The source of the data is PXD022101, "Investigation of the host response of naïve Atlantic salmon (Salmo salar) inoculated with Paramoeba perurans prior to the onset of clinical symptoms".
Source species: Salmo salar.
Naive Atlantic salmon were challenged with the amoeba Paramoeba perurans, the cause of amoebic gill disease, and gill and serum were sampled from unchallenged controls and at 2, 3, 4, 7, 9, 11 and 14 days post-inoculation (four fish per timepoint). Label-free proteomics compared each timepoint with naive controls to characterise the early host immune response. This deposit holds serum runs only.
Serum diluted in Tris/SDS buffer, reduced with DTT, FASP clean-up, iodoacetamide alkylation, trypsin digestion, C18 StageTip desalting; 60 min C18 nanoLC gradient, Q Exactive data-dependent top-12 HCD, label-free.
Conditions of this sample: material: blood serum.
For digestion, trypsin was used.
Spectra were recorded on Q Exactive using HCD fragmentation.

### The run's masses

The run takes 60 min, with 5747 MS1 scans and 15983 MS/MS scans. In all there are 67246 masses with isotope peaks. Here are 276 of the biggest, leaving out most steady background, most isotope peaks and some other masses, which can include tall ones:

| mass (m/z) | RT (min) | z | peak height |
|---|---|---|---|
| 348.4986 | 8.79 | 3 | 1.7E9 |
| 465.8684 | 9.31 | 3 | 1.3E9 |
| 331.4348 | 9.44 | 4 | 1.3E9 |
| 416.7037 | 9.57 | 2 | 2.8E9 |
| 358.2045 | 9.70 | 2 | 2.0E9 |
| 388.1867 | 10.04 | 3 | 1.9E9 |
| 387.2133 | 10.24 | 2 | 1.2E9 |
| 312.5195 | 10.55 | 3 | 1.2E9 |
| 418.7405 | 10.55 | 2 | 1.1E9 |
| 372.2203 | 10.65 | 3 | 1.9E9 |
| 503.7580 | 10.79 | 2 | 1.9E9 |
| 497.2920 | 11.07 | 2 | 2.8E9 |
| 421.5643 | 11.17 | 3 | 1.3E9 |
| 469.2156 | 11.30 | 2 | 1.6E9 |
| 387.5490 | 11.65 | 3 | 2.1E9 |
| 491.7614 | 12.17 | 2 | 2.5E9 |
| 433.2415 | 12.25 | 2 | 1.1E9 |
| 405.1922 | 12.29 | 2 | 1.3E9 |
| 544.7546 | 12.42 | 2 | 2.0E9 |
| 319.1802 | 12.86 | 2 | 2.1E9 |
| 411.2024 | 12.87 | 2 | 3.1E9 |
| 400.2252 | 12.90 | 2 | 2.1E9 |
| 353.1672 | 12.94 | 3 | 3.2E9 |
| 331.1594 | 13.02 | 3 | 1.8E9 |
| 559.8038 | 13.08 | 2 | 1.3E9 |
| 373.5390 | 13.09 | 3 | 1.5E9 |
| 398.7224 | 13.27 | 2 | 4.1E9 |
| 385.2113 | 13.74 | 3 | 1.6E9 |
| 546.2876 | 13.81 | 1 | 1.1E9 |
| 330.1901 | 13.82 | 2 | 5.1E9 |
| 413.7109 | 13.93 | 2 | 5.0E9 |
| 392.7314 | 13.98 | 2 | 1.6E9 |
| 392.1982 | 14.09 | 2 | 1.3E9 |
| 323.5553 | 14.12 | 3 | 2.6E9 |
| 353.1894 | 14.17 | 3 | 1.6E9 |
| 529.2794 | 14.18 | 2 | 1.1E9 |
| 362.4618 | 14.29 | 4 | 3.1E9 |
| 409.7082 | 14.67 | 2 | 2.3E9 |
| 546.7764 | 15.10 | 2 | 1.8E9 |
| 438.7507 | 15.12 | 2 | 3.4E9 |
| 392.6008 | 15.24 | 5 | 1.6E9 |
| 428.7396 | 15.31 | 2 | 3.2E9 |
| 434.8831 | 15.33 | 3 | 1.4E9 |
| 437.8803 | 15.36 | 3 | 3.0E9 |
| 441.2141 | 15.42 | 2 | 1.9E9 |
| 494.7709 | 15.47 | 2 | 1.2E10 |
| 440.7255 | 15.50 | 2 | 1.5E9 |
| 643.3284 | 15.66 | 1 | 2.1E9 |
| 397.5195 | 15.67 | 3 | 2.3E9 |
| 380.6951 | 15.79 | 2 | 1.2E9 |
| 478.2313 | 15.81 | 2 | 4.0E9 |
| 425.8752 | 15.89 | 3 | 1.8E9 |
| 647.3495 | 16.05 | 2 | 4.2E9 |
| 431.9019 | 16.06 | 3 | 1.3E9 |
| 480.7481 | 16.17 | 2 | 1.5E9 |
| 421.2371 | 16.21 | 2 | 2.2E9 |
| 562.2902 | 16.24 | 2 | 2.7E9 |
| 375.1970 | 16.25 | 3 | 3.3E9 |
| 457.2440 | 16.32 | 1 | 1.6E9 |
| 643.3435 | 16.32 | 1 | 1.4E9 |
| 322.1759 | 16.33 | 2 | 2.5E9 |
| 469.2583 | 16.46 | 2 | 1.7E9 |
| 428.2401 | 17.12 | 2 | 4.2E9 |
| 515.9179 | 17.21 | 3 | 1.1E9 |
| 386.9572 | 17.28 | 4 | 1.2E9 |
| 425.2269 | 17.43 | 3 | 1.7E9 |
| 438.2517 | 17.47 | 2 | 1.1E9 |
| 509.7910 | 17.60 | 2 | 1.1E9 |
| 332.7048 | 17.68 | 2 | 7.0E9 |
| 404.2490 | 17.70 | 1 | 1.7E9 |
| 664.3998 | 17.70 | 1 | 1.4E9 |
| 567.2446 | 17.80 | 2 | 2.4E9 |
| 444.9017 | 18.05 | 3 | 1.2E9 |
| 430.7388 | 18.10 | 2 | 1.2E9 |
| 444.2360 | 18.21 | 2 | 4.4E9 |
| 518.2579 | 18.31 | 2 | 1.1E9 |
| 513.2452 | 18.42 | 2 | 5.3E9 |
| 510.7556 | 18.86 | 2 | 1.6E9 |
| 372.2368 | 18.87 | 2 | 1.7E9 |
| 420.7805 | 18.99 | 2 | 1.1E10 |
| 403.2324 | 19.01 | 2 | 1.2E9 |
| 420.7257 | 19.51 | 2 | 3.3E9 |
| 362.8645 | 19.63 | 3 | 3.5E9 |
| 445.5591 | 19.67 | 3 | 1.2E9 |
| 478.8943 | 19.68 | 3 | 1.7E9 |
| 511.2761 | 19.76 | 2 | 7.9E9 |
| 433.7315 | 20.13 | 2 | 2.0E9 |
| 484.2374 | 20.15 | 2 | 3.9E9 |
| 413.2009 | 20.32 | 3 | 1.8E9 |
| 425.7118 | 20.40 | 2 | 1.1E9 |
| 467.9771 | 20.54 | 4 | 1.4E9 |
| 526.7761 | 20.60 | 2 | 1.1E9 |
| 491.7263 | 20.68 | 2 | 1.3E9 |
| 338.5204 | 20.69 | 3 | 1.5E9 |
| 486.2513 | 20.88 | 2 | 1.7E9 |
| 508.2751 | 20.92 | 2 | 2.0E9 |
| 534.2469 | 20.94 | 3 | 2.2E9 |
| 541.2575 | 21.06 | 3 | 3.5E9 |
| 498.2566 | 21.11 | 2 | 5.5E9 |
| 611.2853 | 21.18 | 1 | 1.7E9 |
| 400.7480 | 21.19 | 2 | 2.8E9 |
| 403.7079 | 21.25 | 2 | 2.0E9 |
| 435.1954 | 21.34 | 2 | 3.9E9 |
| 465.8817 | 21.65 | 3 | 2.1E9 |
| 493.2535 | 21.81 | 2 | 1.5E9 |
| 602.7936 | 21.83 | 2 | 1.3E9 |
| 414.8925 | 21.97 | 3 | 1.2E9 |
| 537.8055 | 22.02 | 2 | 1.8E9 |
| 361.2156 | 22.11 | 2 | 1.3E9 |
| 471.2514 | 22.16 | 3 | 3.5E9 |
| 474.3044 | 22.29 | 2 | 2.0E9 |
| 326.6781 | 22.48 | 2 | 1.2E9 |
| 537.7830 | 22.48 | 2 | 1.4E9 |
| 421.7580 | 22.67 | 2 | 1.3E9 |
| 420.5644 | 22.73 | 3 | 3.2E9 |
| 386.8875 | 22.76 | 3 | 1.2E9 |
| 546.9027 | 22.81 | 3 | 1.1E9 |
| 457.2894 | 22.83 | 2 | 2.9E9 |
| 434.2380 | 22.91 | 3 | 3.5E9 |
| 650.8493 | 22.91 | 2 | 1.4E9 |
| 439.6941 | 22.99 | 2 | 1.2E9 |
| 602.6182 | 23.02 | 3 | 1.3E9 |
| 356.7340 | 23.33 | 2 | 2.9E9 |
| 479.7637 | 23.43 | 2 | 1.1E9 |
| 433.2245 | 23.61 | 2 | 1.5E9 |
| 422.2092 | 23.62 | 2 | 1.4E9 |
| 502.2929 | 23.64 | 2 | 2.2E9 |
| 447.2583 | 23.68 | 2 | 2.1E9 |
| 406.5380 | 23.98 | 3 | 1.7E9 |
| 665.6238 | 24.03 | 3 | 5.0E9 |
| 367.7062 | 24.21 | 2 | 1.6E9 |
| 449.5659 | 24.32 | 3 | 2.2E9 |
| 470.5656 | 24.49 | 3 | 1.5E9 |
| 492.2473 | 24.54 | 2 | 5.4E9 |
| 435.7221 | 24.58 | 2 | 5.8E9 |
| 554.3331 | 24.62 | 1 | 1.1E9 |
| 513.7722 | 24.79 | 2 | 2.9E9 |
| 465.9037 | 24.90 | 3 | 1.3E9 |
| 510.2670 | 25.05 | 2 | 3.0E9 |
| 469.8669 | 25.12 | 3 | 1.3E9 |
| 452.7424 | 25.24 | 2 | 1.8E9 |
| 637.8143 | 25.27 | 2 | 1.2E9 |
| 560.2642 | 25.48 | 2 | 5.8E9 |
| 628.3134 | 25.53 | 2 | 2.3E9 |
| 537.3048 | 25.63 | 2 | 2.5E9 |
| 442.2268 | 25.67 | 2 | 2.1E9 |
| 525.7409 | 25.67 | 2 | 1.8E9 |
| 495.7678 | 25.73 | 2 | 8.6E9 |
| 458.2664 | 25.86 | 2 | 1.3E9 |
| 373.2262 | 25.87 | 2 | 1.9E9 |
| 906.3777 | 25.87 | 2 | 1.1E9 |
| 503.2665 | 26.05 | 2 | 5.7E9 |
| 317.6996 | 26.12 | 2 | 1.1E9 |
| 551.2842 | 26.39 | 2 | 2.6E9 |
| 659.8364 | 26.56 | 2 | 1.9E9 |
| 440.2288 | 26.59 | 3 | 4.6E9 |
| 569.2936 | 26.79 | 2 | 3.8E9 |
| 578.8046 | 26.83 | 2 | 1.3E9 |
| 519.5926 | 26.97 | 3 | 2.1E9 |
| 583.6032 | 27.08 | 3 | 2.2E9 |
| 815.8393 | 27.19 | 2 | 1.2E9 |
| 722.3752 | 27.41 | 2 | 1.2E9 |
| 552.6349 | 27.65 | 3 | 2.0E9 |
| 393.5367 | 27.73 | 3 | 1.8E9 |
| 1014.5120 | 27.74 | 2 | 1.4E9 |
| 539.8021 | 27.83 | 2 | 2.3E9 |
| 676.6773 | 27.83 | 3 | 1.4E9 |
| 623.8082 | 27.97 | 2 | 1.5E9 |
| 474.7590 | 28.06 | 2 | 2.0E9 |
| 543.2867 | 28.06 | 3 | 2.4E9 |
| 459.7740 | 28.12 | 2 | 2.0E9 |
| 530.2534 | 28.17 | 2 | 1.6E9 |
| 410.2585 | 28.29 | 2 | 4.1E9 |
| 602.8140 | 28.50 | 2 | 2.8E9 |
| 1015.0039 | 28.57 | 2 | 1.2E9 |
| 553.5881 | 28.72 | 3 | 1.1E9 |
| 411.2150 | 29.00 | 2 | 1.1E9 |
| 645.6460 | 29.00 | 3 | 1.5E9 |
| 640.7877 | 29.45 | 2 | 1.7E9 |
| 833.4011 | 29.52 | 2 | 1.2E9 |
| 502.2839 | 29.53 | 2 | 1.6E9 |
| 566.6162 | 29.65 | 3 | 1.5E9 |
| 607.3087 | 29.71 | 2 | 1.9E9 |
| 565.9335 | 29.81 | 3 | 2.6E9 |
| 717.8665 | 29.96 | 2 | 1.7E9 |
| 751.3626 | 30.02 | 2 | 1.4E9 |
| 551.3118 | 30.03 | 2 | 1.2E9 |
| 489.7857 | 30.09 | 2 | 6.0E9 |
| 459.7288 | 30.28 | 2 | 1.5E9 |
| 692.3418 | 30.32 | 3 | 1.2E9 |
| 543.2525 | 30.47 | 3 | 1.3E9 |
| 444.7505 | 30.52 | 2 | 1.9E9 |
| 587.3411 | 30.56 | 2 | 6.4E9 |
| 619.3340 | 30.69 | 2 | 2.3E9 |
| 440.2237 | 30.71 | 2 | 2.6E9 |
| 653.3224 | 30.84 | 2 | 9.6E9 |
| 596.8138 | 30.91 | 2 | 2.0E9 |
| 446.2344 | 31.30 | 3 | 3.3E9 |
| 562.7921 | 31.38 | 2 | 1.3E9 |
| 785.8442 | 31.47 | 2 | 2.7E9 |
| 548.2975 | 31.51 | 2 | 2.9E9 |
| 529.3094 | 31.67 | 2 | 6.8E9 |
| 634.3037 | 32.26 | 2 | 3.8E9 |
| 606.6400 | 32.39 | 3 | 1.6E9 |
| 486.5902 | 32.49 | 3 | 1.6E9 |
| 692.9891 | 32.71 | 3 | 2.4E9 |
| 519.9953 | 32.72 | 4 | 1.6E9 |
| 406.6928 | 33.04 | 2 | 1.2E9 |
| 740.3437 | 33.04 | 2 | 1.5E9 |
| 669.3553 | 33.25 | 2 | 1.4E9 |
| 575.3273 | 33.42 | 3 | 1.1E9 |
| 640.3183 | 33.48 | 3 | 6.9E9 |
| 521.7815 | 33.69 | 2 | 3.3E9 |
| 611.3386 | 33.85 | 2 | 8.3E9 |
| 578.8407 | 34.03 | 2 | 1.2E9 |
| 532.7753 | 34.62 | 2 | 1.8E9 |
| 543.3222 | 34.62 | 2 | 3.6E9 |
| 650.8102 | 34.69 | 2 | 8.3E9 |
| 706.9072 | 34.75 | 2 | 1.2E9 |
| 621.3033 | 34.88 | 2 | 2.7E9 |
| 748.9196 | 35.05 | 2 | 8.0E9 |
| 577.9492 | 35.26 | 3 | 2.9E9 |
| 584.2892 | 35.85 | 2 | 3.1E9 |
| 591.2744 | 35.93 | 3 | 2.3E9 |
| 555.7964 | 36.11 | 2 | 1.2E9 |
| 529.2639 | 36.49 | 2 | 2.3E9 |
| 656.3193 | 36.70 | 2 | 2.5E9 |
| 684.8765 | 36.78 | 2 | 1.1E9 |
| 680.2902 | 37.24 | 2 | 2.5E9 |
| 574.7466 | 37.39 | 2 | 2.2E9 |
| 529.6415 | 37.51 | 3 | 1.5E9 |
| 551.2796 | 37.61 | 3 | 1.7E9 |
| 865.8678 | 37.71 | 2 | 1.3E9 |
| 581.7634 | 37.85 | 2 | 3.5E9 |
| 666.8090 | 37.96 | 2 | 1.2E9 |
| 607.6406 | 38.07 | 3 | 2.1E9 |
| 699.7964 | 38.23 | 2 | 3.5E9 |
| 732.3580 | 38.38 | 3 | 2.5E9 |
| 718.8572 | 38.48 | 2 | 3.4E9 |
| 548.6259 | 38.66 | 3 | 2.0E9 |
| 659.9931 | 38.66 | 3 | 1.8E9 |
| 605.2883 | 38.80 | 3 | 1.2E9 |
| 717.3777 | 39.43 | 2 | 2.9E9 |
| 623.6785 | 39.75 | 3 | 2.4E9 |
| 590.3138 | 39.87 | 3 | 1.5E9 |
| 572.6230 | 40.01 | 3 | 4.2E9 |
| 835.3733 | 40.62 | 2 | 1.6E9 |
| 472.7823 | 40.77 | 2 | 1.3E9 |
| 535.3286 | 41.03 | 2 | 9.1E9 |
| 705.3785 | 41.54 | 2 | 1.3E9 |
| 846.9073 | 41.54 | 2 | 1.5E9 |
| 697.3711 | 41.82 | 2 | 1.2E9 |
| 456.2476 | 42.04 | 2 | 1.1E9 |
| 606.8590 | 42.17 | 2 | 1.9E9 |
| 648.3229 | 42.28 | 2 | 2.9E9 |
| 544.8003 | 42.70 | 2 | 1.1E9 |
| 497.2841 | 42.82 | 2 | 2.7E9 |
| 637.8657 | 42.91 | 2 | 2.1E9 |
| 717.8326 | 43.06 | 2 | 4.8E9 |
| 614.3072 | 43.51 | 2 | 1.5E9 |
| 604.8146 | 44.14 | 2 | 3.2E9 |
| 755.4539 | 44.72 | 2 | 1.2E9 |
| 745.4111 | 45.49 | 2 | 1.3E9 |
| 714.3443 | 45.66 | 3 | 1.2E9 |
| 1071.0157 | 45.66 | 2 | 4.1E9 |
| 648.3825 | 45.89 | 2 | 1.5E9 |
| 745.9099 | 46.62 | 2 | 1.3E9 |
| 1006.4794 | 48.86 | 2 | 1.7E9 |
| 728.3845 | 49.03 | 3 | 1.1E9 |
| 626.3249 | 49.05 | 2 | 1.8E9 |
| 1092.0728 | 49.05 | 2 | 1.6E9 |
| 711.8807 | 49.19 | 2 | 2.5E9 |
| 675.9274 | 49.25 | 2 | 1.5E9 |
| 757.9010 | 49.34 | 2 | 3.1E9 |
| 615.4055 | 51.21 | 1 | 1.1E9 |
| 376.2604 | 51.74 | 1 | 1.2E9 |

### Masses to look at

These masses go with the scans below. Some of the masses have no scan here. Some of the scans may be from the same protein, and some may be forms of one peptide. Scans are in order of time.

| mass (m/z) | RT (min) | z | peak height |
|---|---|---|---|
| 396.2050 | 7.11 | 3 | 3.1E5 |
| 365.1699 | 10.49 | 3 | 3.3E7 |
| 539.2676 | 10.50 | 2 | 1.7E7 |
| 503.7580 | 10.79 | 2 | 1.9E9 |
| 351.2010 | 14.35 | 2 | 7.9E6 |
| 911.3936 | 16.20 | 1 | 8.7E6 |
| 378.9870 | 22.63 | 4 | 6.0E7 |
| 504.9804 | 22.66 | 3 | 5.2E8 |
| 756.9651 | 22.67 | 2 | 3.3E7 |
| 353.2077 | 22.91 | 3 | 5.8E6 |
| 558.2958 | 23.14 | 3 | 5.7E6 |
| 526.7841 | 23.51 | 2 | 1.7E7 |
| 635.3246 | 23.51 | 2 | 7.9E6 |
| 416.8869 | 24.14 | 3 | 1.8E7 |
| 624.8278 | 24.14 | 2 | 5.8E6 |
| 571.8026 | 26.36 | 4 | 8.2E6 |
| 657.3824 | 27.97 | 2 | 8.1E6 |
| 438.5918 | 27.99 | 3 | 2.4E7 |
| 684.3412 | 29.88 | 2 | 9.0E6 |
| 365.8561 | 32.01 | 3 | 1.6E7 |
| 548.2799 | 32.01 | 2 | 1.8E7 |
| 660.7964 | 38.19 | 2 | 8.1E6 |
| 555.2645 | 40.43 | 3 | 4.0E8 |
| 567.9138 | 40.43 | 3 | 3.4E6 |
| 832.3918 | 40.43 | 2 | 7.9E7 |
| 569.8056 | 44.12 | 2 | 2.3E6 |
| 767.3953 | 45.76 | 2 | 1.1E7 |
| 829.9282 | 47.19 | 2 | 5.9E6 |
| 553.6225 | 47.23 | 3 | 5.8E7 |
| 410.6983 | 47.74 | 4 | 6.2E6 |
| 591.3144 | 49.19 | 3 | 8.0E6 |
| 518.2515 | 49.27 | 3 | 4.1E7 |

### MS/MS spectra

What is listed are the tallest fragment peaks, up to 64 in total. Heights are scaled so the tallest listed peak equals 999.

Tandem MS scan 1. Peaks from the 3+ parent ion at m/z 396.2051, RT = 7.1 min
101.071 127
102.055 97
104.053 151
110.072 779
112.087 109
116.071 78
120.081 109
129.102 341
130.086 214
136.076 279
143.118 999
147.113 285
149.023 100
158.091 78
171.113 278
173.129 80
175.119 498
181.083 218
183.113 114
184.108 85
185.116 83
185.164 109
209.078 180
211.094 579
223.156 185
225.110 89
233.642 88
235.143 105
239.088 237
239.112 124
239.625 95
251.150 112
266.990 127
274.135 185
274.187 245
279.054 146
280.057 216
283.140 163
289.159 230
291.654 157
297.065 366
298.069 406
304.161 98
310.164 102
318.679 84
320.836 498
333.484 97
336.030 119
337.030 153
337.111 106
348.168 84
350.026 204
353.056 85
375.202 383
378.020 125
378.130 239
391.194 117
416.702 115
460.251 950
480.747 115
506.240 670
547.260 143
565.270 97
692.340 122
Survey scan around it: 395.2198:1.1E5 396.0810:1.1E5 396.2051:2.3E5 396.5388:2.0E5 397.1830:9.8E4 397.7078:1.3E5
Fragment assignments: 175.119 is y1 | 304.161 is y2 | 375.202 is y3 | 506.240 is y4 | 692.340 is y6 | 184.108 is b3(2+) | 291.654 is b5(2+) | 158.091 is y1-NH3 | 239.625 is b4-NH3(2+) | 565.270 is b5-NH3 | 283.140 is b5-NH3(2+) | 101.071 is Imm-Q | 102.055 is Imm-E | 104.053 is Imm-M | 110.072 is Imm-H | 112.087 is Imm-R-NH3
Peptide candidates: {"KTHQSVMAER": "99%"}

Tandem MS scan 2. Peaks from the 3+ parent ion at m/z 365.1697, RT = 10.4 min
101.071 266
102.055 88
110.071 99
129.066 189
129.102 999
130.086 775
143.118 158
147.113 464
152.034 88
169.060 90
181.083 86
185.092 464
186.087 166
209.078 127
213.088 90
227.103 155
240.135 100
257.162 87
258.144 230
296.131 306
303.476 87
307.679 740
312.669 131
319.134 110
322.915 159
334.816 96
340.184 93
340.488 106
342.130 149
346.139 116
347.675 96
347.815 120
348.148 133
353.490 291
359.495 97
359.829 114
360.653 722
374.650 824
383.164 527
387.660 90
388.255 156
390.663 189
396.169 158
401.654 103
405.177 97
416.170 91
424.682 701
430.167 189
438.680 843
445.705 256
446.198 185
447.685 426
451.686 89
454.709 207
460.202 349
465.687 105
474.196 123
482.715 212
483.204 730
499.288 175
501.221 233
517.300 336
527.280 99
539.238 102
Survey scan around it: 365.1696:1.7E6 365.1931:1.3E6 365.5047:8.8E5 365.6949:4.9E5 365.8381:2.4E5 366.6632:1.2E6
Fragment assignments: -
Peptide candidates: unassigned

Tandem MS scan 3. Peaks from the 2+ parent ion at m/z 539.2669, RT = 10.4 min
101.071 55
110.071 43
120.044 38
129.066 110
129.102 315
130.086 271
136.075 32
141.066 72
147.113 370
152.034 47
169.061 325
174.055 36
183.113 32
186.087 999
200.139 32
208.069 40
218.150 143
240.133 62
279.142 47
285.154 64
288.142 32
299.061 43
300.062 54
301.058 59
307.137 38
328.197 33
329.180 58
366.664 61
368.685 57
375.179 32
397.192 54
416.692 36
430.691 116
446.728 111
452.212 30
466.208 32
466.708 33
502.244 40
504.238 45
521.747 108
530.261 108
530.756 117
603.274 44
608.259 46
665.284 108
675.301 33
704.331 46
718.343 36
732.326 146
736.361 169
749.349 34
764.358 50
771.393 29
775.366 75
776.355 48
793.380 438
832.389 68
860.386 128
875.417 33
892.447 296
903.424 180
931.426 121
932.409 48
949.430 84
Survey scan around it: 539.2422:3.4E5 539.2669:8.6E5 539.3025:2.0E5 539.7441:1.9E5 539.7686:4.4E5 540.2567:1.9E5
Fragment assignments: 147.113 is y1 | 218.150 is y2 | 736.361 is y7 | 368.685 is y7(2+) | 793.380 is y8 | 397.192 is y8(2+) | 892.447 is y9 | 446.728 is y9(2+) | 186.087 is b2 | 285.154 is b3 | 732.326 is b8 | 860.386 is b9 | 931.426 is b10 | 129.102 is y1-H2O | 130.086 is y1-NH3 | 200.139 is y2-H2O | 328.197 is y3-H2O | 329.180 is y3-NH3 | 718.343 is y7-H2O | 775.366 is y8-H2O | 776.355 is y8-NH3 | 875.417 is y9-NH3 | 502.244 is y10-NH3(2+) | 169.061 is b2-NH3 | 704.331 is a8 | 832.389 is a9 | 903.424 is a10 | 530.261 is p-H2O(2+) | 530.756 is p-NH3(2+) | 240.133 is internal PAA | 101.071 is Imm-Q
Peptide candidates: {"GQVGPAAEQAK and a sodium ion in place of a proton (+21.982 Da), position not fixed by the fragments": "90%"}

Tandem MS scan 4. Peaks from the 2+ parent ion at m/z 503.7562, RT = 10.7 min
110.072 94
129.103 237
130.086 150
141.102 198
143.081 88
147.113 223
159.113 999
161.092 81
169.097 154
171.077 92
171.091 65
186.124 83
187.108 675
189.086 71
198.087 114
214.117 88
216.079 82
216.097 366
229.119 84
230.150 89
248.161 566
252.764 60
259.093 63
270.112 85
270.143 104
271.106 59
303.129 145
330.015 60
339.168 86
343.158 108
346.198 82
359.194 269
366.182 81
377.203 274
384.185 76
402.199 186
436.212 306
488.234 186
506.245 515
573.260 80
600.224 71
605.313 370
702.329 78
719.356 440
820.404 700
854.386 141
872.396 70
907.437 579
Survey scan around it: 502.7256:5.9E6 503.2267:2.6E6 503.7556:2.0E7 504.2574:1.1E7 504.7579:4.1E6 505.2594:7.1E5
Fragment assignments: 147.113 is y1 | 248.161 is y2 | 377.203 is y3 | 506.245 is y4 | 605.313 is y5 | 719.356 is y6 | 820.404 is y7 | 907.437 is y8 | 187.108 is b2 | 402.199 is b4 | 129.103 is y1-H2O | 130.086 is y1-NH3 | 230.150 is y2-H2O | 359.194 is y3-H2O | 488.234 is y4-H2O | 702.329 is y6-NH3 | 169.097 is b2-H2O | 270.143 is b3-H2O | 384.185 is b4-H2O | 159.113 is a2 | 161.092 is internal ST-CO | 171.077 is internal ST-H2O | 186.124 is internal NV-CO | 189.086 is internal ST | 198.087 is internal TN-H2O | 214.117 is internal NV | 216.097 is internal TN | 229.119 is internal VE | 259.093 is internal EE | 303.129 is internal STN
Peptide candidates: {"VSTNVEETK": "99%"}

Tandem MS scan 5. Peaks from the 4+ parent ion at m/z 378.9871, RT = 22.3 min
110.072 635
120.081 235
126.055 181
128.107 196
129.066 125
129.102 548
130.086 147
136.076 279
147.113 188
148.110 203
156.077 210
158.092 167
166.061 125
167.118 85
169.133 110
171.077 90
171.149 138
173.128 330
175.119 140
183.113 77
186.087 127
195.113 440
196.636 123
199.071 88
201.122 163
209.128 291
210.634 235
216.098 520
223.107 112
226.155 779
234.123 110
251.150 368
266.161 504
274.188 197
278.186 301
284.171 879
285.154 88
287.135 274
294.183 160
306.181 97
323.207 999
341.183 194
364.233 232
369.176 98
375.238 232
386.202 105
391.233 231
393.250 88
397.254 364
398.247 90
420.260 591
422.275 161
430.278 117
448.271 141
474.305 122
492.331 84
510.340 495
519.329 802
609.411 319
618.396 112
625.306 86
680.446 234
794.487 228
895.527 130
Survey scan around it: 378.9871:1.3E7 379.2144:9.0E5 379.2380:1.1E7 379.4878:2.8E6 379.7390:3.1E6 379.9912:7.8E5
Fragment assignments: 147.113 is y1 | 284.171 is y2 | 397.254 is y3 | 510.340 is y4 | 609.411 is y5 | 680.446 is y6 | 794.487 is y7 | 895.527 is y8 | 448.271 is y8(2+) | 226.155 is b2 | 323.207 is b3 | 420.260 is b4 | 210.634 is b4(2+) | 519.329 is b5 | 618.396 is b6 | 129.102 is y1-H2O | 130.086 is y1-NH3 | 266.161 is y2-H2O | 492.331 is y4-H2O | 209.128 is b2-NH3 | 306.181 is b3-NH3 | 158.092 is internal NA-CO | 167.118 is internal PP-CO | 173.128 is internal VT-CO | 183.113 is internal VT-H2O | 186.087 is internal NA | 195.113 is internal PP | 201.122 is internal VT | 216.098 is internal TN | 251.150 is internal IH | 285.154 is internal NAV | 287.135 is internal TNA | 294.183 is internal PPV | 364.233 is internal IIH | 386.202 is internal VTNA | 391.233 is internal PPPV | 393.250 is internal PPVV | 110.072 is Imm-H
Peptide candidates: {"KPPPVVTNAVIIHK": "99%"}

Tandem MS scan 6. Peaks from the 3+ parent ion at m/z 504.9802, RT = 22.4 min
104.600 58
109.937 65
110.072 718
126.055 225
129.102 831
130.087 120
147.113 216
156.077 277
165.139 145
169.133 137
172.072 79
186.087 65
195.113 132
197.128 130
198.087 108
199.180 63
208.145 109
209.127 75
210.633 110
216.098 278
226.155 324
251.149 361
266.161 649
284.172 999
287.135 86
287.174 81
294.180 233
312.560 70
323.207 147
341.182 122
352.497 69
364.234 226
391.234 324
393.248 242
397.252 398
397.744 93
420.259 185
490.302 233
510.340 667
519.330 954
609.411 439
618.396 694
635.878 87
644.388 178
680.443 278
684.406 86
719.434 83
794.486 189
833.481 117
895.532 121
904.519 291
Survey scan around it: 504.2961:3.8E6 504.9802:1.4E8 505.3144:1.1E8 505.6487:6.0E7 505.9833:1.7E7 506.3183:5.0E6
Same neutral mass as scan 5, at another charge and at about the same time. Recurring here: that scan's y1, y2, y3, y4, y5, y6, y7 and y8.
Fragment assignments: 147.113 is y1 | 284.172 is y2 | 397.252 is y3 | 510.340 is y4 | 609.411 is y5 | 680.443 is y6 | 794.486 is y7 | 397.744 is y7(2+) | 895.532 is y8 | 644.388 is y12(2+) | 226.155 is b2 | 323.207 is b3 | 420.259 is b4 | 210.633 is b4(2+) | 519.330 is b5 | 618.396 is b6 | 719.434 is b7 | 833.481 is b8 | 904.519 is b9 | 129.102 is y1-H2O | 130.087 is y1-NH3 | 266.161 is y2-H2O | 635.878 is y12-NH3(2+) | 684.406 is y13-NH3(2+) | 208.145 is b2-H2O | 209.127 is b2-NH3 | 169.133 is internal PV-CO | 186.087 is internal NA | 195.113 is internal PP | 197.128 is internal PV | 198.087 is internal TN-H2O | 216.098 is internal TN | 251.149 is internal IH | 287.135 is internal TNA | 294.180 is internal PPV | 364.234 is internal IIH | 391.234 is internal PPPV | 393.248 is internal PPVV | 490.302 is internal PPPVV | 110.072 is Imm-H
Peptide candidates: {"KPPPVVTNAVIIHK": "99%"}

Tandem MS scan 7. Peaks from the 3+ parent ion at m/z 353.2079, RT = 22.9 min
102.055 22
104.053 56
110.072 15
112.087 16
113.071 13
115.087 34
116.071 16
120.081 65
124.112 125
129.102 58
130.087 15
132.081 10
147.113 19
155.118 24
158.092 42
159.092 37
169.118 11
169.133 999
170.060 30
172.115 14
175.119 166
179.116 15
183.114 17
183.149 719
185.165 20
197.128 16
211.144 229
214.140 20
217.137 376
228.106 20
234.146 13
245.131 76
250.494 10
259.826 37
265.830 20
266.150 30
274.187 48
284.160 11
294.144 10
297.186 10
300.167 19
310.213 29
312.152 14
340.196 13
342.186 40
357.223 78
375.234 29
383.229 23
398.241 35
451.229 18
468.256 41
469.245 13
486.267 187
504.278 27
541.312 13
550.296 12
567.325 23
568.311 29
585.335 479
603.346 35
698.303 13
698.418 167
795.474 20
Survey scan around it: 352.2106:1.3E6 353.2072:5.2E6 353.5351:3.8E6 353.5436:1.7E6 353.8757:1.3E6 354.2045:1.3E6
Fragment assignments: 175.119 is y1 | 274.187 is y2 | 375.234 is y3 | 504.278 is y4 | 603.346 is y5 | 245.131 is b2 | 342.186 is b3 | 158.092 is y1-NH3 | 357.223 is y3-H2O | 179.116 is y3-H2O(2+) | 486.267 is y4-H2O | 585.335 is y5-H2O | 698.418 is y6-H2O | 795.474 is y7-H2O | 398.241 is y7-H2O(2+) | 217.137 is a2 | 310.213 is internal PIV | 102.055 is Imm-E | 104.053 is Imm-M | 112.087 is Imm-R-NH3
Peptide candidates: {"LMPIVETVR": "99%"}

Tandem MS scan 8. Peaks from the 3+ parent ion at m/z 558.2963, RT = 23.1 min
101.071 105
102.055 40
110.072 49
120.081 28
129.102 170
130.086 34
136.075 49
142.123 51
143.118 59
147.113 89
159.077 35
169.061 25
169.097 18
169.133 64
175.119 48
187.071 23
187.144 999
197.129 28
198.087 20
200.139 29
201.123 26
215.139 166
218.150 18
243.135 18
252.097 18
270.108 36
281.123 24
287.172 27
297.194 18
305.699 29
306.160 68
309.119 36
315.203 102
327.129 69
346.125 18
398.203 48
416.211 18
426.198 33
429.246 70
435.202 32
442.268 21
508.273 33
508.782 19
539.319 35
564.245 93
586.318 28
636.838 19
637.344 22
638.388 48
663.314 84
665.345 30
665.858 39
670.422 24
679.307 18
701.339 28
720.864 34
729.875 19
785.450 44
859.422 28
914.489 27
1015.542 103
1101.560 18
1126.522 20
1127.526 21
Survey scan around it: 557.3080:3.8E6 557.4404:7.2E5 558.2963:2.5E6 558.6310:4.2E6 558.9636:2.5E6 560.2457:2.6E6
Fragment assignments: 147.113 is y1 | 218.150 is y2 | 315.203 is y3 | 429.246 is y4 | 670.422 is y6 | 785.450 is y7 | 914.489 is y8 | 1015.542 is y9 | 508.273 is y9(2+) | 586.318 is y11(2+) | 636.838 is y12(2+) | 665.345 is y13(2+) | 729.875 is y14(2+) | 215.139 is b2 | 129.102 is y1-H2O | 130.086 is y1-NH3 | 200.139 is y2-H2O | 201.123 is y2-NH3 | 297.194 is y3-H2O | 720.864 is y14-H2O(2+) | 197.129 is b2-H2O | 187.144 is a2 | 159.077 is internal GT | 169.061 is internal EG-H2O | 169.097 is internal PA | 187.071 is internal EG | 243.135 is internal IE | 346.125 is internal TED | 102.055 is Imm-E | 637.344 is y12(2+) M+1
Peptide candidates: {"TIEGTGVTEDLKNPAK": "99%"}

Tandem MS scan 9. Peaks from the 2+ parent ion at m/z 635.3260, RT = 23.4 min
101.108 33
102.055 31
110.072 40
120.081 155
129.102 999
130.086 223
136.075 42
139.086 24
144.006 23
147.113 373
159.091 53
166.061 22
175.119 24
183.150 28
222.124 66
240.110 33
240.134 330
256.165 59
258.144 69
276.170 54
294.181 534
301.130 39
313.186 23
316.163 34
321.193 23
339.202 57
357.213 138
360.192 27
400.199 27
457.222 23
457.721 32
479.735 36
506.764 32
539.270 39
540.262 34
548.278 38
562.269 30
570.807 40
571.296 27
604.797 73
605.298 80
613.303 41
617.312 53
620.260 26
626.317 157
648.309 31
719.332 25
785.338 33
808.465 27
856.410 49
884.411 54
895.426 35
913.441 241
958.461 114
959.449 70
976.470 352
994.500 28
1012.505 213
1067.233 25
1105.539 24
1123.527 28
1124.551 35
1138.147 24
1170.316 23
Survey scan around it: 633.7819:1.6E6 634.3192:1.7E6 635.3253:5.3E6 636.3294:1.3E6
Fragment assignments: 147.113 is y1 | 294.181 is y2 | 856.410 is y7 | 913.441 is y8 | 457.222 is y8(2+) | 1012.505 is y9 | 506.764 is y9(2+) | 570.807 is y10(2+) | 258.144 is b2 | 357.213 is b3 | 976.470 is b9 | 1123.527 is b10 | 562.269 is b10(2+) | 129.102 is y1-H2O | 130.086 is y1-NH3 | 276.170 is y2-H2O | 895.426 is y8-H2O | 994.500 is y9-H2O | 240.134 is b2-H2O | 339.202 is b3-H2O | 958.461 is b9-H2O | 959.449 is b9-NH3 | 479.735 is b9-H2O(2+) | 1105.539 is b10-H2O | 102.055 is a1 | 626.317 is p-H2O(2+) | 101.108 is Imm-K | 120.081 is Imm-F
Peptide candidates: {"EKVGPLTNDFK with a sodium ion in place of a proton (+21.982 Da) (unlocalised)": "90%"}

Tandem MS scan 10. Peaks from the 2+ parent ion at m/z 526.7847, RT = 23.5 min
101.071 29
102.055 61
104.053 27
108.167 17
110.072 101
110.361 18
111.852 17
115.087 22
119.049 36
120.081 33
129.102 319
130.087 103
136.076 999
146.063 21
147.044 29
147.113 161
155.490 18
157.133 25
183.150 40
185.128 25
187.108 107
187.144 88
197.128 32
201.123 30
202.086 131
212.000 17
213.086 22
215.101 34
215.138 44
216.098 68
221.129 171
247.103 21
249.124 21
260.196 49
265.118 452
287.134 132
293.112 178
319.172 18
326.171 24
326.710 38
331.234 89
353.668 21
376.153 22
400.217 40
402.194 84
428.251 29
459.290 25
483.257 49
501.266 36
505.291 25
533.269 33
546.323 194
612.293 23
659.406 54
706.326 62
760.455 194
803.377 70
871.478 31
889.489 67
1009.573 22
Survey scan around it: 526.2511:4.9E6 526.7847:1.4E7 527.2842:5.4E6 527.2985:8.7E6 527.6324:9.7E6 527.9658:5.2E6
Fragment assignments: 147.113 is y1 | 260.196 is y2 | 331.234 is y3 | 459.290 is y4 | 546.323 is y5 | 659.406 is y6 | 760.455 is y7 | 889.489 is y8 | 293.112 is b2 | 129.102 is y1-H2O | 130.087 is y1-NH3 | 871.478 is y8-H2O | 376.153 is b3-H2O | 265.118 is a2 | 157.133 is internal AI-CO | 185.128 is internal AI | 187.144 is internal TI-CO | 197.128 is internal TI-H2O | 201.123 is internal IS | 215.138 is internal TI | 216.098 is internal SQ | 287.134 is internal SQA | 400.217 is internal ISQA | 101.071 is Imm-Q | 102.055 is Imm-E | 136.076 is Imm-Y
Peptide candidates: {"YETISQAIK": "99%"}

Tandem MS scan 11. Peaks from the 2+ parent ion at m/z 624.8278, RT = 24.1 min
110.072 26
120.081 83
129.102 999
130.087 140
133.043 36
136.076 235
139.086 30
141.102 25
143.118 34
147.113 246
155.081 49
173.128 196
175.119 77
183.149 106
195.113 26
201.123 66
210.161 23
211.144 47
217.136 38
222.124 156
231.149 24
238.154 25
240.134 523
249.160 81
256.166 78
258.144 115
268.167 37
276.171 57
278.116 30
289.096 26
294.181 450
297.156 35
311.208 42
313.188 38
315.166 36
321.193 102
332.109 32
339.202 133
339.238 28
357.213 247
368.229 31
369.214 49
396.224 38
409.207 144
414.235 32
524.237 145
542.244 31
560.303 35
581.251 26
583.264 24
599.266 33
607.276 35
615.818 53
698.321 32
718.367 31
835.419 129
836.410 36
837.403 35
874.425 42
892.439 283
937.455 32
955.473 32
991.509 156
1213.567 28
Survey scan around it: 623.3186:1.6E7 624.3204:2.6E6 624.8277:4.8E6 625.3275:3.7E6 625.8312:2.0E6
Compared with scan 9, the neutral mass is about 21.00 Da lighter. The peaks in common include scan 9's b2, b3, y1 and y2. Shifted by that mass, divided by the ion's charge: scan 9's b9 to 955.473, y7 to 835.419, y8 to 892.439, y9 to 991.509, y10(2+) to 560.303.
Fragment assignments: 147.113 is y1 | 294.181 is y2 | 409.207 is y3 | 524.237 is y4 | 835.419 is y7 | 892.439 is y8 | 991.509 is y9 | 560.303 is y10(2+) | 258.144 is b2 | 357.213 is b3 | 414.235 is b4 | 955.473 is b9 | 129.102 is y1-H2O | 130.087 is y1-NH3 | 276.171 is y2-H2O | 607.276 is y5-H2O | 874.425 is y8-H2O | 240.134 is b2-H2O | 339.202 is b3-H2O | 396.224 is b4-H2O | 937.455 is b9-H2O | 615.818 is p-H2O(2+) | 155.081 is internal GP | 183.149 is internal PL-CO | 211.144 is internal PL | 268.167 is internal GPL | 332.109 is internal TN(+0.98)D | 369.214 is internal GPLT | 542.244 is internal PLTN(+0.98)D | 120.081 is Imm-F
Peptide candidates: {"EKVGPLTN(+0.98)DFK": "99%"}

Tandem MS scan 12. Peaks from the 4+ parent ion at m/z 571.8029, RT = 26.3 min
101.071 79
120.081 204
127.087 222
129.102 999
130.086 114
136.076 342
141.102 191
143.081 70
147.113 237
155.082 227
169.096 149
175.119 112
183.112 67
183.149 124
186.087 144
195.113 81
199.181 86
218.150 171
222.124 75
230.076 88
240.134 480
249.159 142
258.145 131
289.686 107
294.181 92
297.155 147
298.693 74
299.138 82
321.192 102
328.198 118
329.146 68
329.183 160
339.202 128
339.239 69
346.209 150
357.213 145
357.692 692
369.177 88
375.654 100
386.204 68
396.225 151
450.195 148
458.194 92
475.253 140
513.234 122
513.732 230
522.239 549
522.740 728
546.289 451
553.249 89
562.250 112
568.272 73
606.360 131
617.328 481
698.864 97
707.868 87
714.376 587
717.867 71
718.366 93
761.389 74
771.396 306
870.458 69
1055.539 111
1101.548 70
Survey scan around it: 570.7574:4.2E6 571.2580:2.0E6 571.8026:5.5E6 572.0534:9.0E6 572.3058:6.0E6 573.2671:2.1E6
Compared with scan 9, the neutral mass is about 1014.55 Da heavier. Shared peaks include that scan's b2, b3 and y1.
Fragment assignments: 147.113 is y1 | 218.150 is y2 | 346.209 is y3 | 475.253 is y4 | 546.289 is y5 | 617.328 is y6 | 714.376 is y7 | 357.692 is y7(2+) | 771.396 is y8 | 386.204 is y8(2+) | 870.458 is y9 | 1055.539 is y11 | 258.145 is b2 | 357.213 is b3 | 1101.548 is b10 | 707.868 is b13(2+) | 129.102 is y1-H2O | 130.086 is y1-NH3 | 328.198 is y3-H2O | 329.183 is y3-NH3 | 240.134 is b2-H2O | 339.202 is b3-H2O | 396.225 is b4-H2O | 606.360 is b6-H2O | 698.864 is b13-H2O(2+) | 127.087 is internal GP-CO | 141.102 is internal PA-CO | 143.081 is internal AA | 155.082 is internal GP | 169.096 is internal PA | 186.087 is internal GQ | 230.076 is internal ND | 297.155 is internal GPAA | 329.146 is internal AEQ | 369.177 is internal PAAE | 568.272 is internal PAAEQA | 101.071 is Imm-Q | 120.081 is Imm-F
Peptide candidates: {"EKVGPLTNDFKGQVGPAAEQAK": "99%"}

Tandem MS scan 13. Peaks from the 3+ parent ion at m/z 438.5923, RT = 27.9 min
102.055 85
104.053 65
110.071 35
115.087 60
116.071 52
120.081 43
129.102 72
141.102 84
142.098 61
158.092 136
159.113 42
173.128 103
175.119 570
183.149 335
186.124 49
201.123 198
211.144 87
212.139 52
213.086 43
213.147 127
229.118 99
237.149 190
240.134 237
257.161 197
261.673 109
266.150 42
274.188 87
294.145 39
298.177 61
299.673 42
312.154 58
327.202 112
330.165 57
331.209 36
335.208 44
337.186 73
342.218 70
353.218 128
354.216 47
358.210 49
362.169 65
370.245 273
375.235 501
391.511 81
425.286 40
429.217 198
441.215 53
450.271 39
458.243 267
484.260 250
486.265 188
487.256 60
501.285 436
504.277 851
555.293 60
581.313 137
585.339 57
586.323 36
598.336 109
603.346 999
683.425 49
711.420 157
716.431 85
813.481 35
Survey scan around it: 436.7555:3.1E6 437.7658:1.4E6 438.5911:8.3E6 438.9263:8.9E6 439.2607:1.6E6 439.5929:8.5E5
Fragment assignments: 175.119 is y1 | 274.188 is y2 | 375.235 is y3 | 504.277 is y4 | 603.346 is y5 | 716.431 is y6 | 813.481 is y7 | 257.161 is b2 | 370.245 is b3 | 501.285 is b4 | 598.336 is b5 | 299.673 is b5(2+) | 711.420 is b6 | 158.092 is y1-NH3 | 358.210 is y3-NH3 | 486.265 is y4-H2O | 487.256 is y4-NH3 | 585.339 is y5-H2O | 586.323 is y5-NH3 | 240.134 is b2-NH3 | 120.081 is b2-H2O(2+) | 353.218 is b3-NH3 | 484.260 is b4-NH3 | 581.313 is b5-NH3 | 683.425 is a6 | 173.128 is internal TV-CO | 183.149 is internal PI-CO | 201.123 is internal TV | 211.144 is internal PI | 229.118 is internal VE | 312.154 is internal VET-H2O | 330.165 is internal VET | 102.055 is Imm-E | 104.053 is Imm-M
Peptide candidates: {"AK(+57.02)LMPIVETVR": "40%", "(+57.02)-AKLMPIVETVR": "35%"}
The doubt is over which residue is modified.

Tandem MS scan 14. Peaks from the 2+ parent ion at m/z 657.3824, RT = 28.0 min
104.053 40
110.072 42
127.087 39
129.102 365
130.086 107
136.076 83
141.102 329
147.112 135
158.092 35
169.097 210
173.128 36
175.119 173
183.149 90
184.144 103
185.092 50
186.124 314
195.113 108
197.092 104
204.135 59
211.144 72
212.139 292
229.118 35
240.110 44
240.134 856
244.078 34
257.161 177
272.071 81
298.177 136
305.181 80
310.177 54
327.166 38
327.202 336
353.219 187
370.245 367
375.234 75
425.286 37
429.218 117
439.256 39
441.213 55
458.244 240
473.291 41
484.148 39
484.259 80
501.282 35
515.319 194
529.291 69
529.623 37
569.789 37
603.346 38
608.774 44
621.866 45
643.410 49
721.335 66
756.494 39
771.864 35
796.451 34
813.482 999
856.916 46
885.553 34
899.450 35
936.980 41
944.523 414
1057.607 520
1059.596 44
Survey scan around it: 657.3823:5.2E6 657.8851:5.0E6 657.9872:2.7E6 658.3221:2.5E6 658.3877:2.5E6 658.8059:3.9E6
Relative to scan 7, this peptide measures about 256.15 Da heavier. Shared peaks include that scan's y1, y3 and y5. Shifted by that mass: that scan's b2 to 501.282 (b4 here).
Fragment assignments: 175.119 is y1 | 375.234 is y3 | 603.346 is y5 | 813.482 is y7 | 944.523 is y8 | 1057.607 is y9 | 621.866 is y10(2+) | 257.161 is b2 | 370.245 is b3 | 501.282 is b4 | 158.092 is y1-NH3 | 796.451 is y7-NH3 | 240.134 is b2-NH3 | 353.219 is b3-NH3 | 484.259 is b4-NH3 | 473.291 is a4 | 183.149 is internal PI-CO | 211.144 is internal PI | 229.118 is internal VE | 439.256 is internal PIVE | 104.053 is Imm-M
Peptide candidates: {"AK(+57.02)LMPIVETVR": "75%"}

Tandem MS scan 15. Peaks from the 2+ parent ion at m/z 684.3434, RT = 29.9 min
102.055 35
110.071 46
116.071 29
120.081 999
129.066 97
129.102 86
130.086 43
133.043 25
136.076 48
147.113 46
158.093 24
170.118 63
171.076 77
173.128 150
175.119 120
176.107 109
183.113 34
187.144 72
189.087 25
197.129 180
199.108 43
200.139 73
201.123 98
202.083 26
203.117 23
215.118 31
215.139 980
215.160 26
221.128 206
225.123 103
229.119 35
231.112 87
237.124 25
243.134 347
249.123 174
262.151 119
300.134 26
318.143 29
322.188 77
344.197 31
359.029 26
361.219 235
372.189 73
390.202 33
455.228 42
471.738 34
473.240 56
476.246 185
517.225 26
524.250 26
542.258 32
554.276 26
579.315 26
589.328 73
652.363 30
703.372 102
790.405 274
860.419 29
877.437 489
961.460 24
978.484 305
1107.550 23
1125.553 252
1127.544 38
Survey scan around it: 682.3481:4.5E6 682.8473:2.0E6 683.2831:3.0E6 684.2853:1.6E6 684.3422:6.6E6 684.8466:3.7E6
Fragment assignments: 175.119 is y1 | 262.151 is y2 | 361.219 is y3 | 476.246 is y4 | 589.328 is y5 | 703.372 is y6 | 790.405 is y7 | 877.437 is y8 | 978.484 is y9 | 1125.553 is y10 | 243.134 is b2 | 390.202 is b3 | 158.093 is y1-NH3 | 344.197 is y3-NH3 | 961.460 is y9-NH3 | 1107.550 is y10-H2O | 554.276 is y10-H2O(2+) | 225.123 is b2-H2O | 372.189 is b3-H2O | 473.240 is b4-H2O | 102.055 is a1 | 215.139 is a2 | 171.076 is internal TS-H2O | 189.087 is internal TS | 201.123 is internal ID-CO | 202.083 is internal SN | 221.128 is internal FT-CO | 229.119 is internal ID | 231.112 is internal FT-H2O | 249.123 is internal FT | 120.081 is Imm-F
Peptide candidates: {"EIFTSSNIDVSR": "99%"}

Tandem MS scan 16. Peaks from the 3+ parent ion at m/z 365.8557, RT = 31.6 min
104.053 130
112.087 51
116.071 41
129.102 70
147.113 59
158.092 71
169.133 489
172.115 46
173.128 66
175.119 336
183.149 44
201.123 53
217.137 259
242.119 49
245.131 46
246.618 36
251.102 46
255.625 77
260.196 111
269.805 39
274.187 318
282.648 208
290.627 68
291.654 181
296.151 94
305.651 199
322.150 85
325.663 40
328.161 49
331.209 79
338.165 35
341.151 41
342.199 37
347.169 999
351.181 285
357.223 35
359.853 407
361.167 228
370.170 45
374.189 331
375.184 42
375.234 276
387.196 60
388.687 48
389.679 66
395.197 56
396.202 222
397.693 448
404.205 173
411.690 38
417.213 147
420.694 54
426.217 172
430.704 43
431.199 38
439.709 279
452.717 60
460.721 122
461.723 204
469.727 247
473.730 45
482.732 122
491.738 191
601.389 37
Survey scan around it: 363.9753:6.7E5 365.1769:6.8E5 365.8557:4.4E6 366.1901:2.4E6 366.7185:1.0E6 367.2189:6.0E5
Compared with scan 7, this peptide measures about 37.94 Da heavier. The peaks in common include scan 7's b2, y1, y2 and y3.
Fragment assignments: 175.119 is y1 | 274.187 is y2 | 375.234 is y3 | 426.217 is y7(2+) | 491.738 is y8(2+) | 328.161 is y8(3+) | 245.131 is b2 | 158.092 is y1-NH3 | 357.223 is y3-H2O | 417.213 is y7-H2O(2+) | 482.732 is y8-H2O(2+) | 217.137 is a2 | 359.853 is p-H2O(3+) | 104.053 is Imm-M | 112.087 is Imm-R-NH3
Peptide candidates: {"LMPIVETVR + a calcium ion in place of two protons (+37.947 Da) (site open)": "90%"}

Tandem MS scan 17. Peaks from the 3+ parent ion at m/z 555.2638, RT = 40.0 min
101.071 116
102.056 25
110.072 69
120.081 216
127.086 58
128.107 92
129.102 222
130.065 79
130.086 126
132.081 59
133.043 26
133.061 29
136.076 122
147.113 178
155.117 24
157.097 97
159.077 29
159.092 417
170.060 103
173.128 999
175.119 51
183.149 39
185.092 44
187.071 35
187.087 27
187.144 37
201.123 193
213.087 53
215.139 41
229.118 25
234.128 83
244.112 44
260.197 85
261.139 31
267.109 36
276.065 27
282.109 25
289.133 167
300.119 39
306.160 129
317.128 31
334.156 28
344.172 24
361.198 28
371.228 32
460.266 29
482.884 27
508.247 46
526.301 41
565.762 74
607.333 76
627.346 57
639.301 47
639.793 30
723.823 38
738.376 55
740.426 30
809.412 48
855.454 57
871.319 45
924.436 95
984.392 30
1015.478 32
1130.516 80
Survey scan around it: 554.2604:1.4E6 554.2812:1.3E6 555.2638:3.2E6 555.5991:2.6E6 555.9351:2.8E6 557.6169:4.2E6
Fragment assignments: 147.113 is y1 | 260.197 is y2 | 526.301 is y4 | 627.346 is y5 | 740.426 is y6 | 855.454 is y7 | 1015.478 is y8 | 508.247 is y8(2+) | 1130.516 is y9 | 565.762 is y9(2+) | 639.301 is y10(2+) | 201.123 is b2 | 129.102 is y1-H2O | 130.086 is y1-NH3 | 371.228 is y3-H2O | 723.823 is y11-NH3(2+) | 173.128 is a2 | 187.144 is internal LT-CO | 215.139 is internal LT | 229.118 is internal DL | 267.109 is internal HE | 276.065 is internal DC(+57.02) | 306.160 is internal WF-CO | 334.156 is internal WF | 102.056 is Imm-E | 110.072 is Imm-H | 120.081 is Imm-F | 133.043 is Imm-C(cam) | 159.092 is Imm-W
Peptide candidates: {"TVWFDC(+57.02)DLTHEIK": "99%"}

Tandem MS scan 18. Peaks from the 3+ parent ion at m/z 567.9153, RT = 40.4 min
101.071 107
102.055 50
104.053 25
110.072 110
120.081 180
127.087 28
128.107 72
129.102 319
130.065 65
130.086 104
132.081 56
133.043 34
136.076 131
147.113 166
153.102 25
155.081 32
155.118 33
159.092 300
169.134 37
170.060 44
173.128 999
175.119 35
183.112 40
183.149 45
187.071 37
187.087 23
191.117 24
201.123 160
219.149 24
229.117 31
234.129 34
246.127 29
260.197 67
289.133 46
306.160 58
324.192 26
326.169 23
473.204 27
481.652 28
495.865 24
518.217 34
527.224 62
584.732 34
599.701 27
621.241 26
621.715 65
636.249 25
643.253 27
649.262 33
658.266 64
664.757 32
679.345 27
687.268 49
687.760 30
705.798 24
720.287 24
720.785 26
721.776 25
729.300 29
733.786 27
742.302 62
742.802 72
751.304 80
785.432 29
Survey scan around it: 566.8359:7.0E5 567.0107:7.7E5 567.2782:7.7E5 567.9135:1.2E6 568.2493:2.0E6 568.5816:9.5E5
Against scan 17, this peptide measures about 37.95 Da heavier. Recurring here: that scan's b2, y1 and y2. Moved by the same mass, divided by the ion's charge: that scan's y8(2+) to 527.224, y9(2+) to 584.732, y10(2+) to 658.266.
Fragment assignments: 147.113 is y1 | 260.197 is y2 | 527.224 is y8(2+) | 584.732 is y9(2+) | 658.266 is y10(2+) | 751.304 is y11(2+) | 201.123 is b2 | 721.776 is b11(2+) | 129.102 is y1-H2O | 130.086 is y1-NH3 | 518.217 is y8-H2O(2+) | 649.262 is y10-H2O(2+) | 742.302 is y11-H2O(2+) | 742.802 is y11-NH3(2+) | 183.112 is b2-H2O | 173.128 is a2 | 102.055 is Imm-E | 110.072 is Imm-H | 120.081 is Imm-F | 133.043 is Imm-C(cam) | 159.092 is Imm-W
Peptide candidates: {"TVWFDC(+57.02)DLTHEIK + a potassium ion in place of a proton (+37.956 Da) (site open)": "90%"}

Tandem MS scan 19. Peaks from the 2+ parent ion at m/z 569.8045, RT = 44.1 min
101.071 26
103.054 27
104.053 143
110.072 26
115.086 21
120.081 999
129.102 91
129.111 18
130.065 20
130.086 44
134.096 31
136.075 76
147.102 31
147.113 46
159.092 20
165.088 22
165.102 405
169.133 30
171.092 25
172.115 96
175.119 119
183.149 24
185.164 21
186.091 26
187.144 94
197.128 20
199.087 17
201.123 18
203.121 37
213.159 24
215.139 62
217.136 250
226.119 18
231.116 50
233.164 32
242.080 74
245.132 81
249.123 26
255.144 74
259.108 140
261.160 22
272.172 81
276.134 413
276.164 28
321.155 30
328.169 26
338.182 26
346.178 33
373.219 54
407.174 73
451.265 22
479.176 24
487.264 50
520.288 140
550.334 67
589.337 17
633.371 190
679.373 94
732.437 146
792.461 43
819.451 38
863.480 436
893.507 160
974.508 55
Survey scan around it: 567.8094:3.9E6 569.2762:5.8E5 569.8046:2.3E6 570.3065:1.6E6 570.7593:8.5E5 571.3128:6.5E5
Fragment assignments: 175.119 is y1 | 272.172 is y2 | 373.219 is y3 | 520.288 is y4 | 633.371 is y5 | 732.437 is y6 | 863.480 is y7 | 276.134 is b2 | 407.174 is b3 | 255.144 is y2-NH3 | 974.508 is y8-NH3 | 487.264 is y8-H2O(2+) | 259.108 is b2-NH3 | 185.164 is internal VL-CO | 203.121 is internal MV-CO | 213.159 is internal VL | 231.116 is internal MV | 233.164 is internal LF-CO | 249.123 is internal FT | 261.160 is internal LF | 346.178 is internal FTP | 101.071 is Imm-Q | 104.053 is Imm-M | 120.081 is Imm-F
Peptide candidates: {"FQMVLFTPR": "99%"}

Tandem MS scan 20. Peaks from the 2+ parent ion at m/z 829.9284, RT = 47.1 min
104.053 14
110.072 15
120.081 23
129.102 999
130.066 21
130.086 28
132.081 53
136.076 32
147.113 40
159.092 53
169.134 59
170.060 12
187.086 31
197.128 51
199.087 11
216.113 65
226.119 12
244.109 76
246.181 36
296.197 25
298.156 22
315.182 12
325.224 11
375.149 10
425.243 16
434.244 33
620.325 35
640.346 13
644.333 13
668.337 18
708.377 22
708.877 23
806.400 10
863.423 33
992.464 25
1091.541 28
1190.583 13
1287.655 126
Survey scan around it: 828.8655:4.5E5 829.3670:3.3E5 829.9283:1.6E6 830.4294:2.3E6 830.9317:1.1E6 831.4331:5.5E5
Fragment assignments: 147.113 is y1 | 246.181 is y2 | 434.244 is y4 | 620.325 is y5 | 806.400 is y6 | 863.423 is y7 | 992.464 is y8 | 1091.541 is y9 | 1287.655 is y11 | 644.333 is y11(2+) | 708.377 is y12(2+) | 244.109 is b2 | 129.102 is y1-H2O | 130.086 is y1-NH3 | 216.113 is a2 | 296.197 is internal PVV | 325.224 is internal KPV | 375.149 is internal WGM | 425.243 is internal PVVE | 668.337 is internal PVVEGW | 104.053 is Imm-M | 159.092 is Imm-W | 708.877 is y12(2+) M+1
Peptide candidates: {"GWKPVVEGWWGMVK": "99%"}

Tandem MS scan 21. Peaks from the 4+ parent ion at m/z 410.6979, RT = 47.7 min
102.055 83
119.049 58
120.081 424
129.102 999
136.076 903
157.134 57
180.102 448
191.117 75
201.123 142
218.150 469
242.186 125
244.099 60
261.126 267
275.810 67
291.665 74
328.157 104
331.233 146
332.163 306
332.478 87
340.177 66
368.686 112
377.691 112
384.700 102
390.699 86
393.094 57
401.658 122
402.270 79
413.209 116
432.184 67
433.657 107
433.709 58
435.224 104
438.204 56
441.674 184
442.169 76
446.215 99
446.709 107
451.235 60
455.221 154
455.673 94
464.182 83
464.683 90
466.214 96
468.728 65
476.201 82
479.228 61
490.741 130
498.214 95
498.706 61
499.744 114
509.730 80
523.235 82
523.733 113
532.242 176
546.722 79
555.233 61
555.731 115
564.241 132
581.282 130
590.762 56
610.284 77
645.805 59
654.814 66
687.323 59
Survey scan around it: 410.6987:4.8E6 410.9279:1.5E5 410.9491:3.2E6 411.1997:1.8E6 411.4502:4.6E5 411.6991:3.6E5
Fragment assignments: -
Peptide candidates: no peptide assigned

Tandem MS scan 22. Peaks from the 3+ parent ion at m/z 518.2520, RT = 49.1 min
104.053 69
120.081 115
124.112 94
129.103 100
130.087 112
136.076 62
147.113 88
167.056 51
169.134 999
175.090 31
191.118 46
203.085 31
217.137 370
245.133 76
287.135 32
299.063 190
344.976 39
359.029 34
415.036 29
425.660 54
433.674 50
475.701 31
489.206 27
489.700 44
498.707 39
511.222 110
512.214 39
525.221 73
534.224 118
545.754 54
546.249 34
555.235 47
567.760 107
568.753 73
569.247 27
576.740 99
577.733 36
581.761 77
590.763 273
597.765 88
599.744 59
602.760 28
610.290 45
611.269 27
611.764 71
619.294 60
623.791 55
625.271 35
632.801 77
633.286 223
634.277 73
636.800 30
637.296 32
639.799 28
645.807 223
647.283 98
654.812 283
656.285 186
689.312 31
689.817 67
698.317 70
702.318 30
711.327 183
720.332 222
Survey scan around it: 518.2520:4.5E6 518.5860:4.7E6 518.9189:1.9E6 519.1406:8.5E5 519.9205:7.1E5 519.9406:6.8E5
Fragment assignments: 147.113 is y1 | 545.754 is y9(2+) | 619.294 is y10(2+) | 654.812 is y11(2+) | 720.332 is y12(2+) | 245.133 is b2 | 129.103 is y1-H2O | 130.087 is y1-NH3 | 610.290 is y10-H2O(2+) | 645.807 is y11-H2O(2+) | 711.327 is y12-H2O(2+) | 217.137 is a2 | 287.135 is internal SQA | 104.053 is Imm-M | 120.081 is Imm-F | 136.076 is Imm-Y
Peptide candidates: {"LMAFYETISQAIK plus a calcium ion in place of two protons (+37.947 Da), site not determined": "25%"}

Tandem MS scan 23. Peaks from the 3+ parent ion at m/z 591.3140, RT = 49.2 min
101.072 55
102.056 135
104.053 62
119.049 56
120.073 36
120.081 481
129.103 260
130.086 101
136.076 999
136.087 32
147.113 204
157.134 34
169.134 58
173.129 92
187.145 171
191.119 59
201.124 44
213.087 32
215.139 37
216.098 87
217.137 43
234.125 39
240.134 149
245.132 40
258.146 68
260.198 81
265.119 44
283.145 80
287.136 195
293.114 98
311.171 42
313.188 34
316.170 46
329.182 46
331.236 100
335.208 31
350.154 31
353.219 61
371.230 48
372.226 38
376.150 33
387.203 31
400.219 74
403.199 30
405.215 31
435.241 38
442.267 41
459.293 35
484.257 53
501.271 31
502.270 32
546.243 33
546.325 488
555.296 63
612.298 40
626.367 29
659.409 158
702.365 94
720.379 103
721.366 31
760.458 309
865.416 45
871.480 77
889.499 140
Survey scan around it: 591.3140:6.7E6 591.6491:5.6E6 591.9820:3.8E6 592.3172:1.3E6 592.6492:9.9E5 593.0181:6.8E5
Compared with scan 10, the neutral mass is about 719.37 Da heavier. Shared peaks include scan 10's y1, y2, y3, y4, y5, y6, y7 and y8.
Fragment assignments: 147.113 is y1 | 260.198 is y2 | 331.236 is y3 | 459.293 is y4 | 546.325 is y5 | 659.409 is y6 | 760.458 is y7 | 889.499 is y8 | 258.146 is b2 | 371.230 is b3 | 502.270 is b4 | 720.379 is b6 | 129.103 is y1-H2O | 130.086 is y1-NH3 | 442.267 is y4-NH3 | 240.134 is b2-H2O | 353.219 is b3-H2O | 484.257 is b4-H2O | 555.296 is b5-H2O | 702.365 is b6-H2O | 102.056 is a1 | 173.129 is internal IS-CO | 187.145 is internal TI-CO | 201.124 is internal IS | 215.139 is internal TI | 216.098 is internal SQ | 217.137 is internal LM-CO | 245.132 is internal LM | 265.119 is internal YE-CO | 287.136 is internal SQA | 293.114 is internal YE | 311.171 is internal ISQ-H2O | 313.188 is internal QAI | 316.170 is internal LMA | 329.182 is internal ISQ | 350.154 is internal MAF | 400.219 is internal ISQA | 101.072 is Imm-Q | 104.053 is Imm-M | 120.081 is Imm-F | 136.076 is Imm-Y
Peptide candidates: {"EKLMAFYETISQAIK": "99%"}

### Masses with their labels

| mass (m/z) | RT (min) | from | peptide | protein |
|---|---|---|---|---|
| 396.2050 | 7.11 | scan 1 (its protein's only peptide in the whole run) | KTHQSVMAER | TR11B (rests on one peptide) |
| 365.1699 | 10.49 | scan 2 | no label | - |
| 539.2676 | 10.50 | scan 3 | GQVGPAAEQAK with a sodium ion in place of a proton (+21.982 Da); the site is not settled | APOA1 |
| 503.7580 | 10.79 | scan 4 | VSTNVEETK | APOA1 |
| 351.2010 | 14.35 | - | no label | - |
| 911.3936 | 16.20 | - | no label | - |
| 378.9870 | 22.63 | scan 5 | KPPPVVTNAVIIHK | Complement factor H-like (A0ABM3EHC4) |
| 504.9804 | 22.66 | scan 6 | KPPPVVTNAVIIHK | Complement factor H-like (A0ABM3EHC4) |
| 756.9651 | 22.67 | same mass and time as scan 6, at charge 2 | KPPPVVTNAVIIHK | Complement factor H-like (A0ABM3EHC4) |
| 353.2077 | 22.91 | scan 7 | LMPIVETVR | APOA1 |
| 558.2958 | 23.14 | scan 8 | TIEGTGVTEDLKNPAK | apoda.1 |
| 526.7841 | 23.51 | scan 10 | YETISQAIK | APOA1 |
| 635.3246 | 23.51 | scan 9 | EKVGPLTNDFK with a sodium ion in place of a proton (+21.982 Da); the site is not settled | APOA1 |
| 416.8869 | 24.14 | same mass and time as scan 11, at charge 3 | EKVGPLTN(+0.98)DFK | APOA1 |
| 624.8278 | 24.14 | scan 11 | EKVGPLTN(+0.98)DFK | APOA1 |
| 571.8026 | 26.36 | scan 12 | EKVGPLTNDFKGQVGPAAEQAK | APOA1 |
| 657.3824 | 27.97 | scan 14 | AK(+57.02)LMPIVETVR (uncertain) | APOA1, if the peptide is right |
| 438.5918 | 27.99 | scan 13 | AK(+57.02)LMPIVETVR (only a guess) | APOA1, if the peptide is right |
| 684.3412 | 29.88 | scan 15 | EIFTSSNIDVSR | apoda.1 |
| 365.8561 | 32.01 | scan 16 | LMPIVETVR with a calcium ion in place of two protons (+37.947 Da); the site is not settled | APOA1 |
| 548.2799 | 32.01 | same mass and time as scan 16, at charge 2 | LMPIVETVR plus a calcium ion in place of two protons (+37.947 Da), site not determined | APOA1 |
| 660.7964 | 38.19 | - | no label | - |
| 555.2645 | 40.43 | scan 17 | TVWFDC(+57.02)DLTHEIK | Complement factor H-like (A0ABM3EHC4) |
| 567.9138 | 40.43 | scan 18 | TVWFDC(+57.02)DLTHEIK and a potassium ion in place of a proton (+37.956 Da), position not fixed by the fragments | Complement factor H-like (A0ABM3EHC4) |
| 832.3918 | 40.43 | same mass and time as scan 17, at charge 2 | TVWFDC(+57.02)DLTHEIK | Complement factor H-like (A0ABM3EHC4) |
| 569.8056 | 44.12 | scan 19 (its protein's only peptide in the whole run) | FQMVLFTPR | Cell adhesion molecule 4 isoform X1 (A0ABM3EUB7) (rests on one peptide) |
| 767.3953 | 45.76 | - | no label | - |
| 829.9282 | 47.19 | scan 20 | GWKPVVEGWWGMVK | Complement factor H-like (A0ABM3EHC4) |
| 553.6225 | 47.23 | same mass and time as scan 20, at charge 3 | GWKPVVEGWWGMVK | Complement factor H-like (A0ABM3EHC4) |
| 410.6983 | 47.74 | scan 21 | no label | - |
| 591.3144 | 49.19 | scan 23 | EKLMAFYETISQAIK | APOA1 |
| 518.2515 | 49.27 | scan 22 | LMAFYETISQAIK with a calcium ion in place of two protons (+37.947 Da) (unlocalised) (only a guess) | APOA1, if the peptide is right |

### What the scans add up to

- Scans 3, 4, 7, 9, 10, 11, 12, 16 and 23: 7 peptides of Apolipoprotein A-I (APOA1, B5XBH3). These scans cover residues 172-180, 183-191 and 225-261 of its 262 residues. Scans 13, 14 and 22 may belong here too.
- Scans 5, 6, 17, 18 and 20: 3 peptides of Complement factor H-like (LOC106598656, A0ABM3EHC4). These scans cover residues 66-79, 121-133 and 160-173 of its 1299 residues.
- Scans 8 and 15: 2 peptides of Apolipoprotein D (apoda.1, A0A1S3QZH9). These scans cover residues 87-102 and 163-174 of its 184 residues.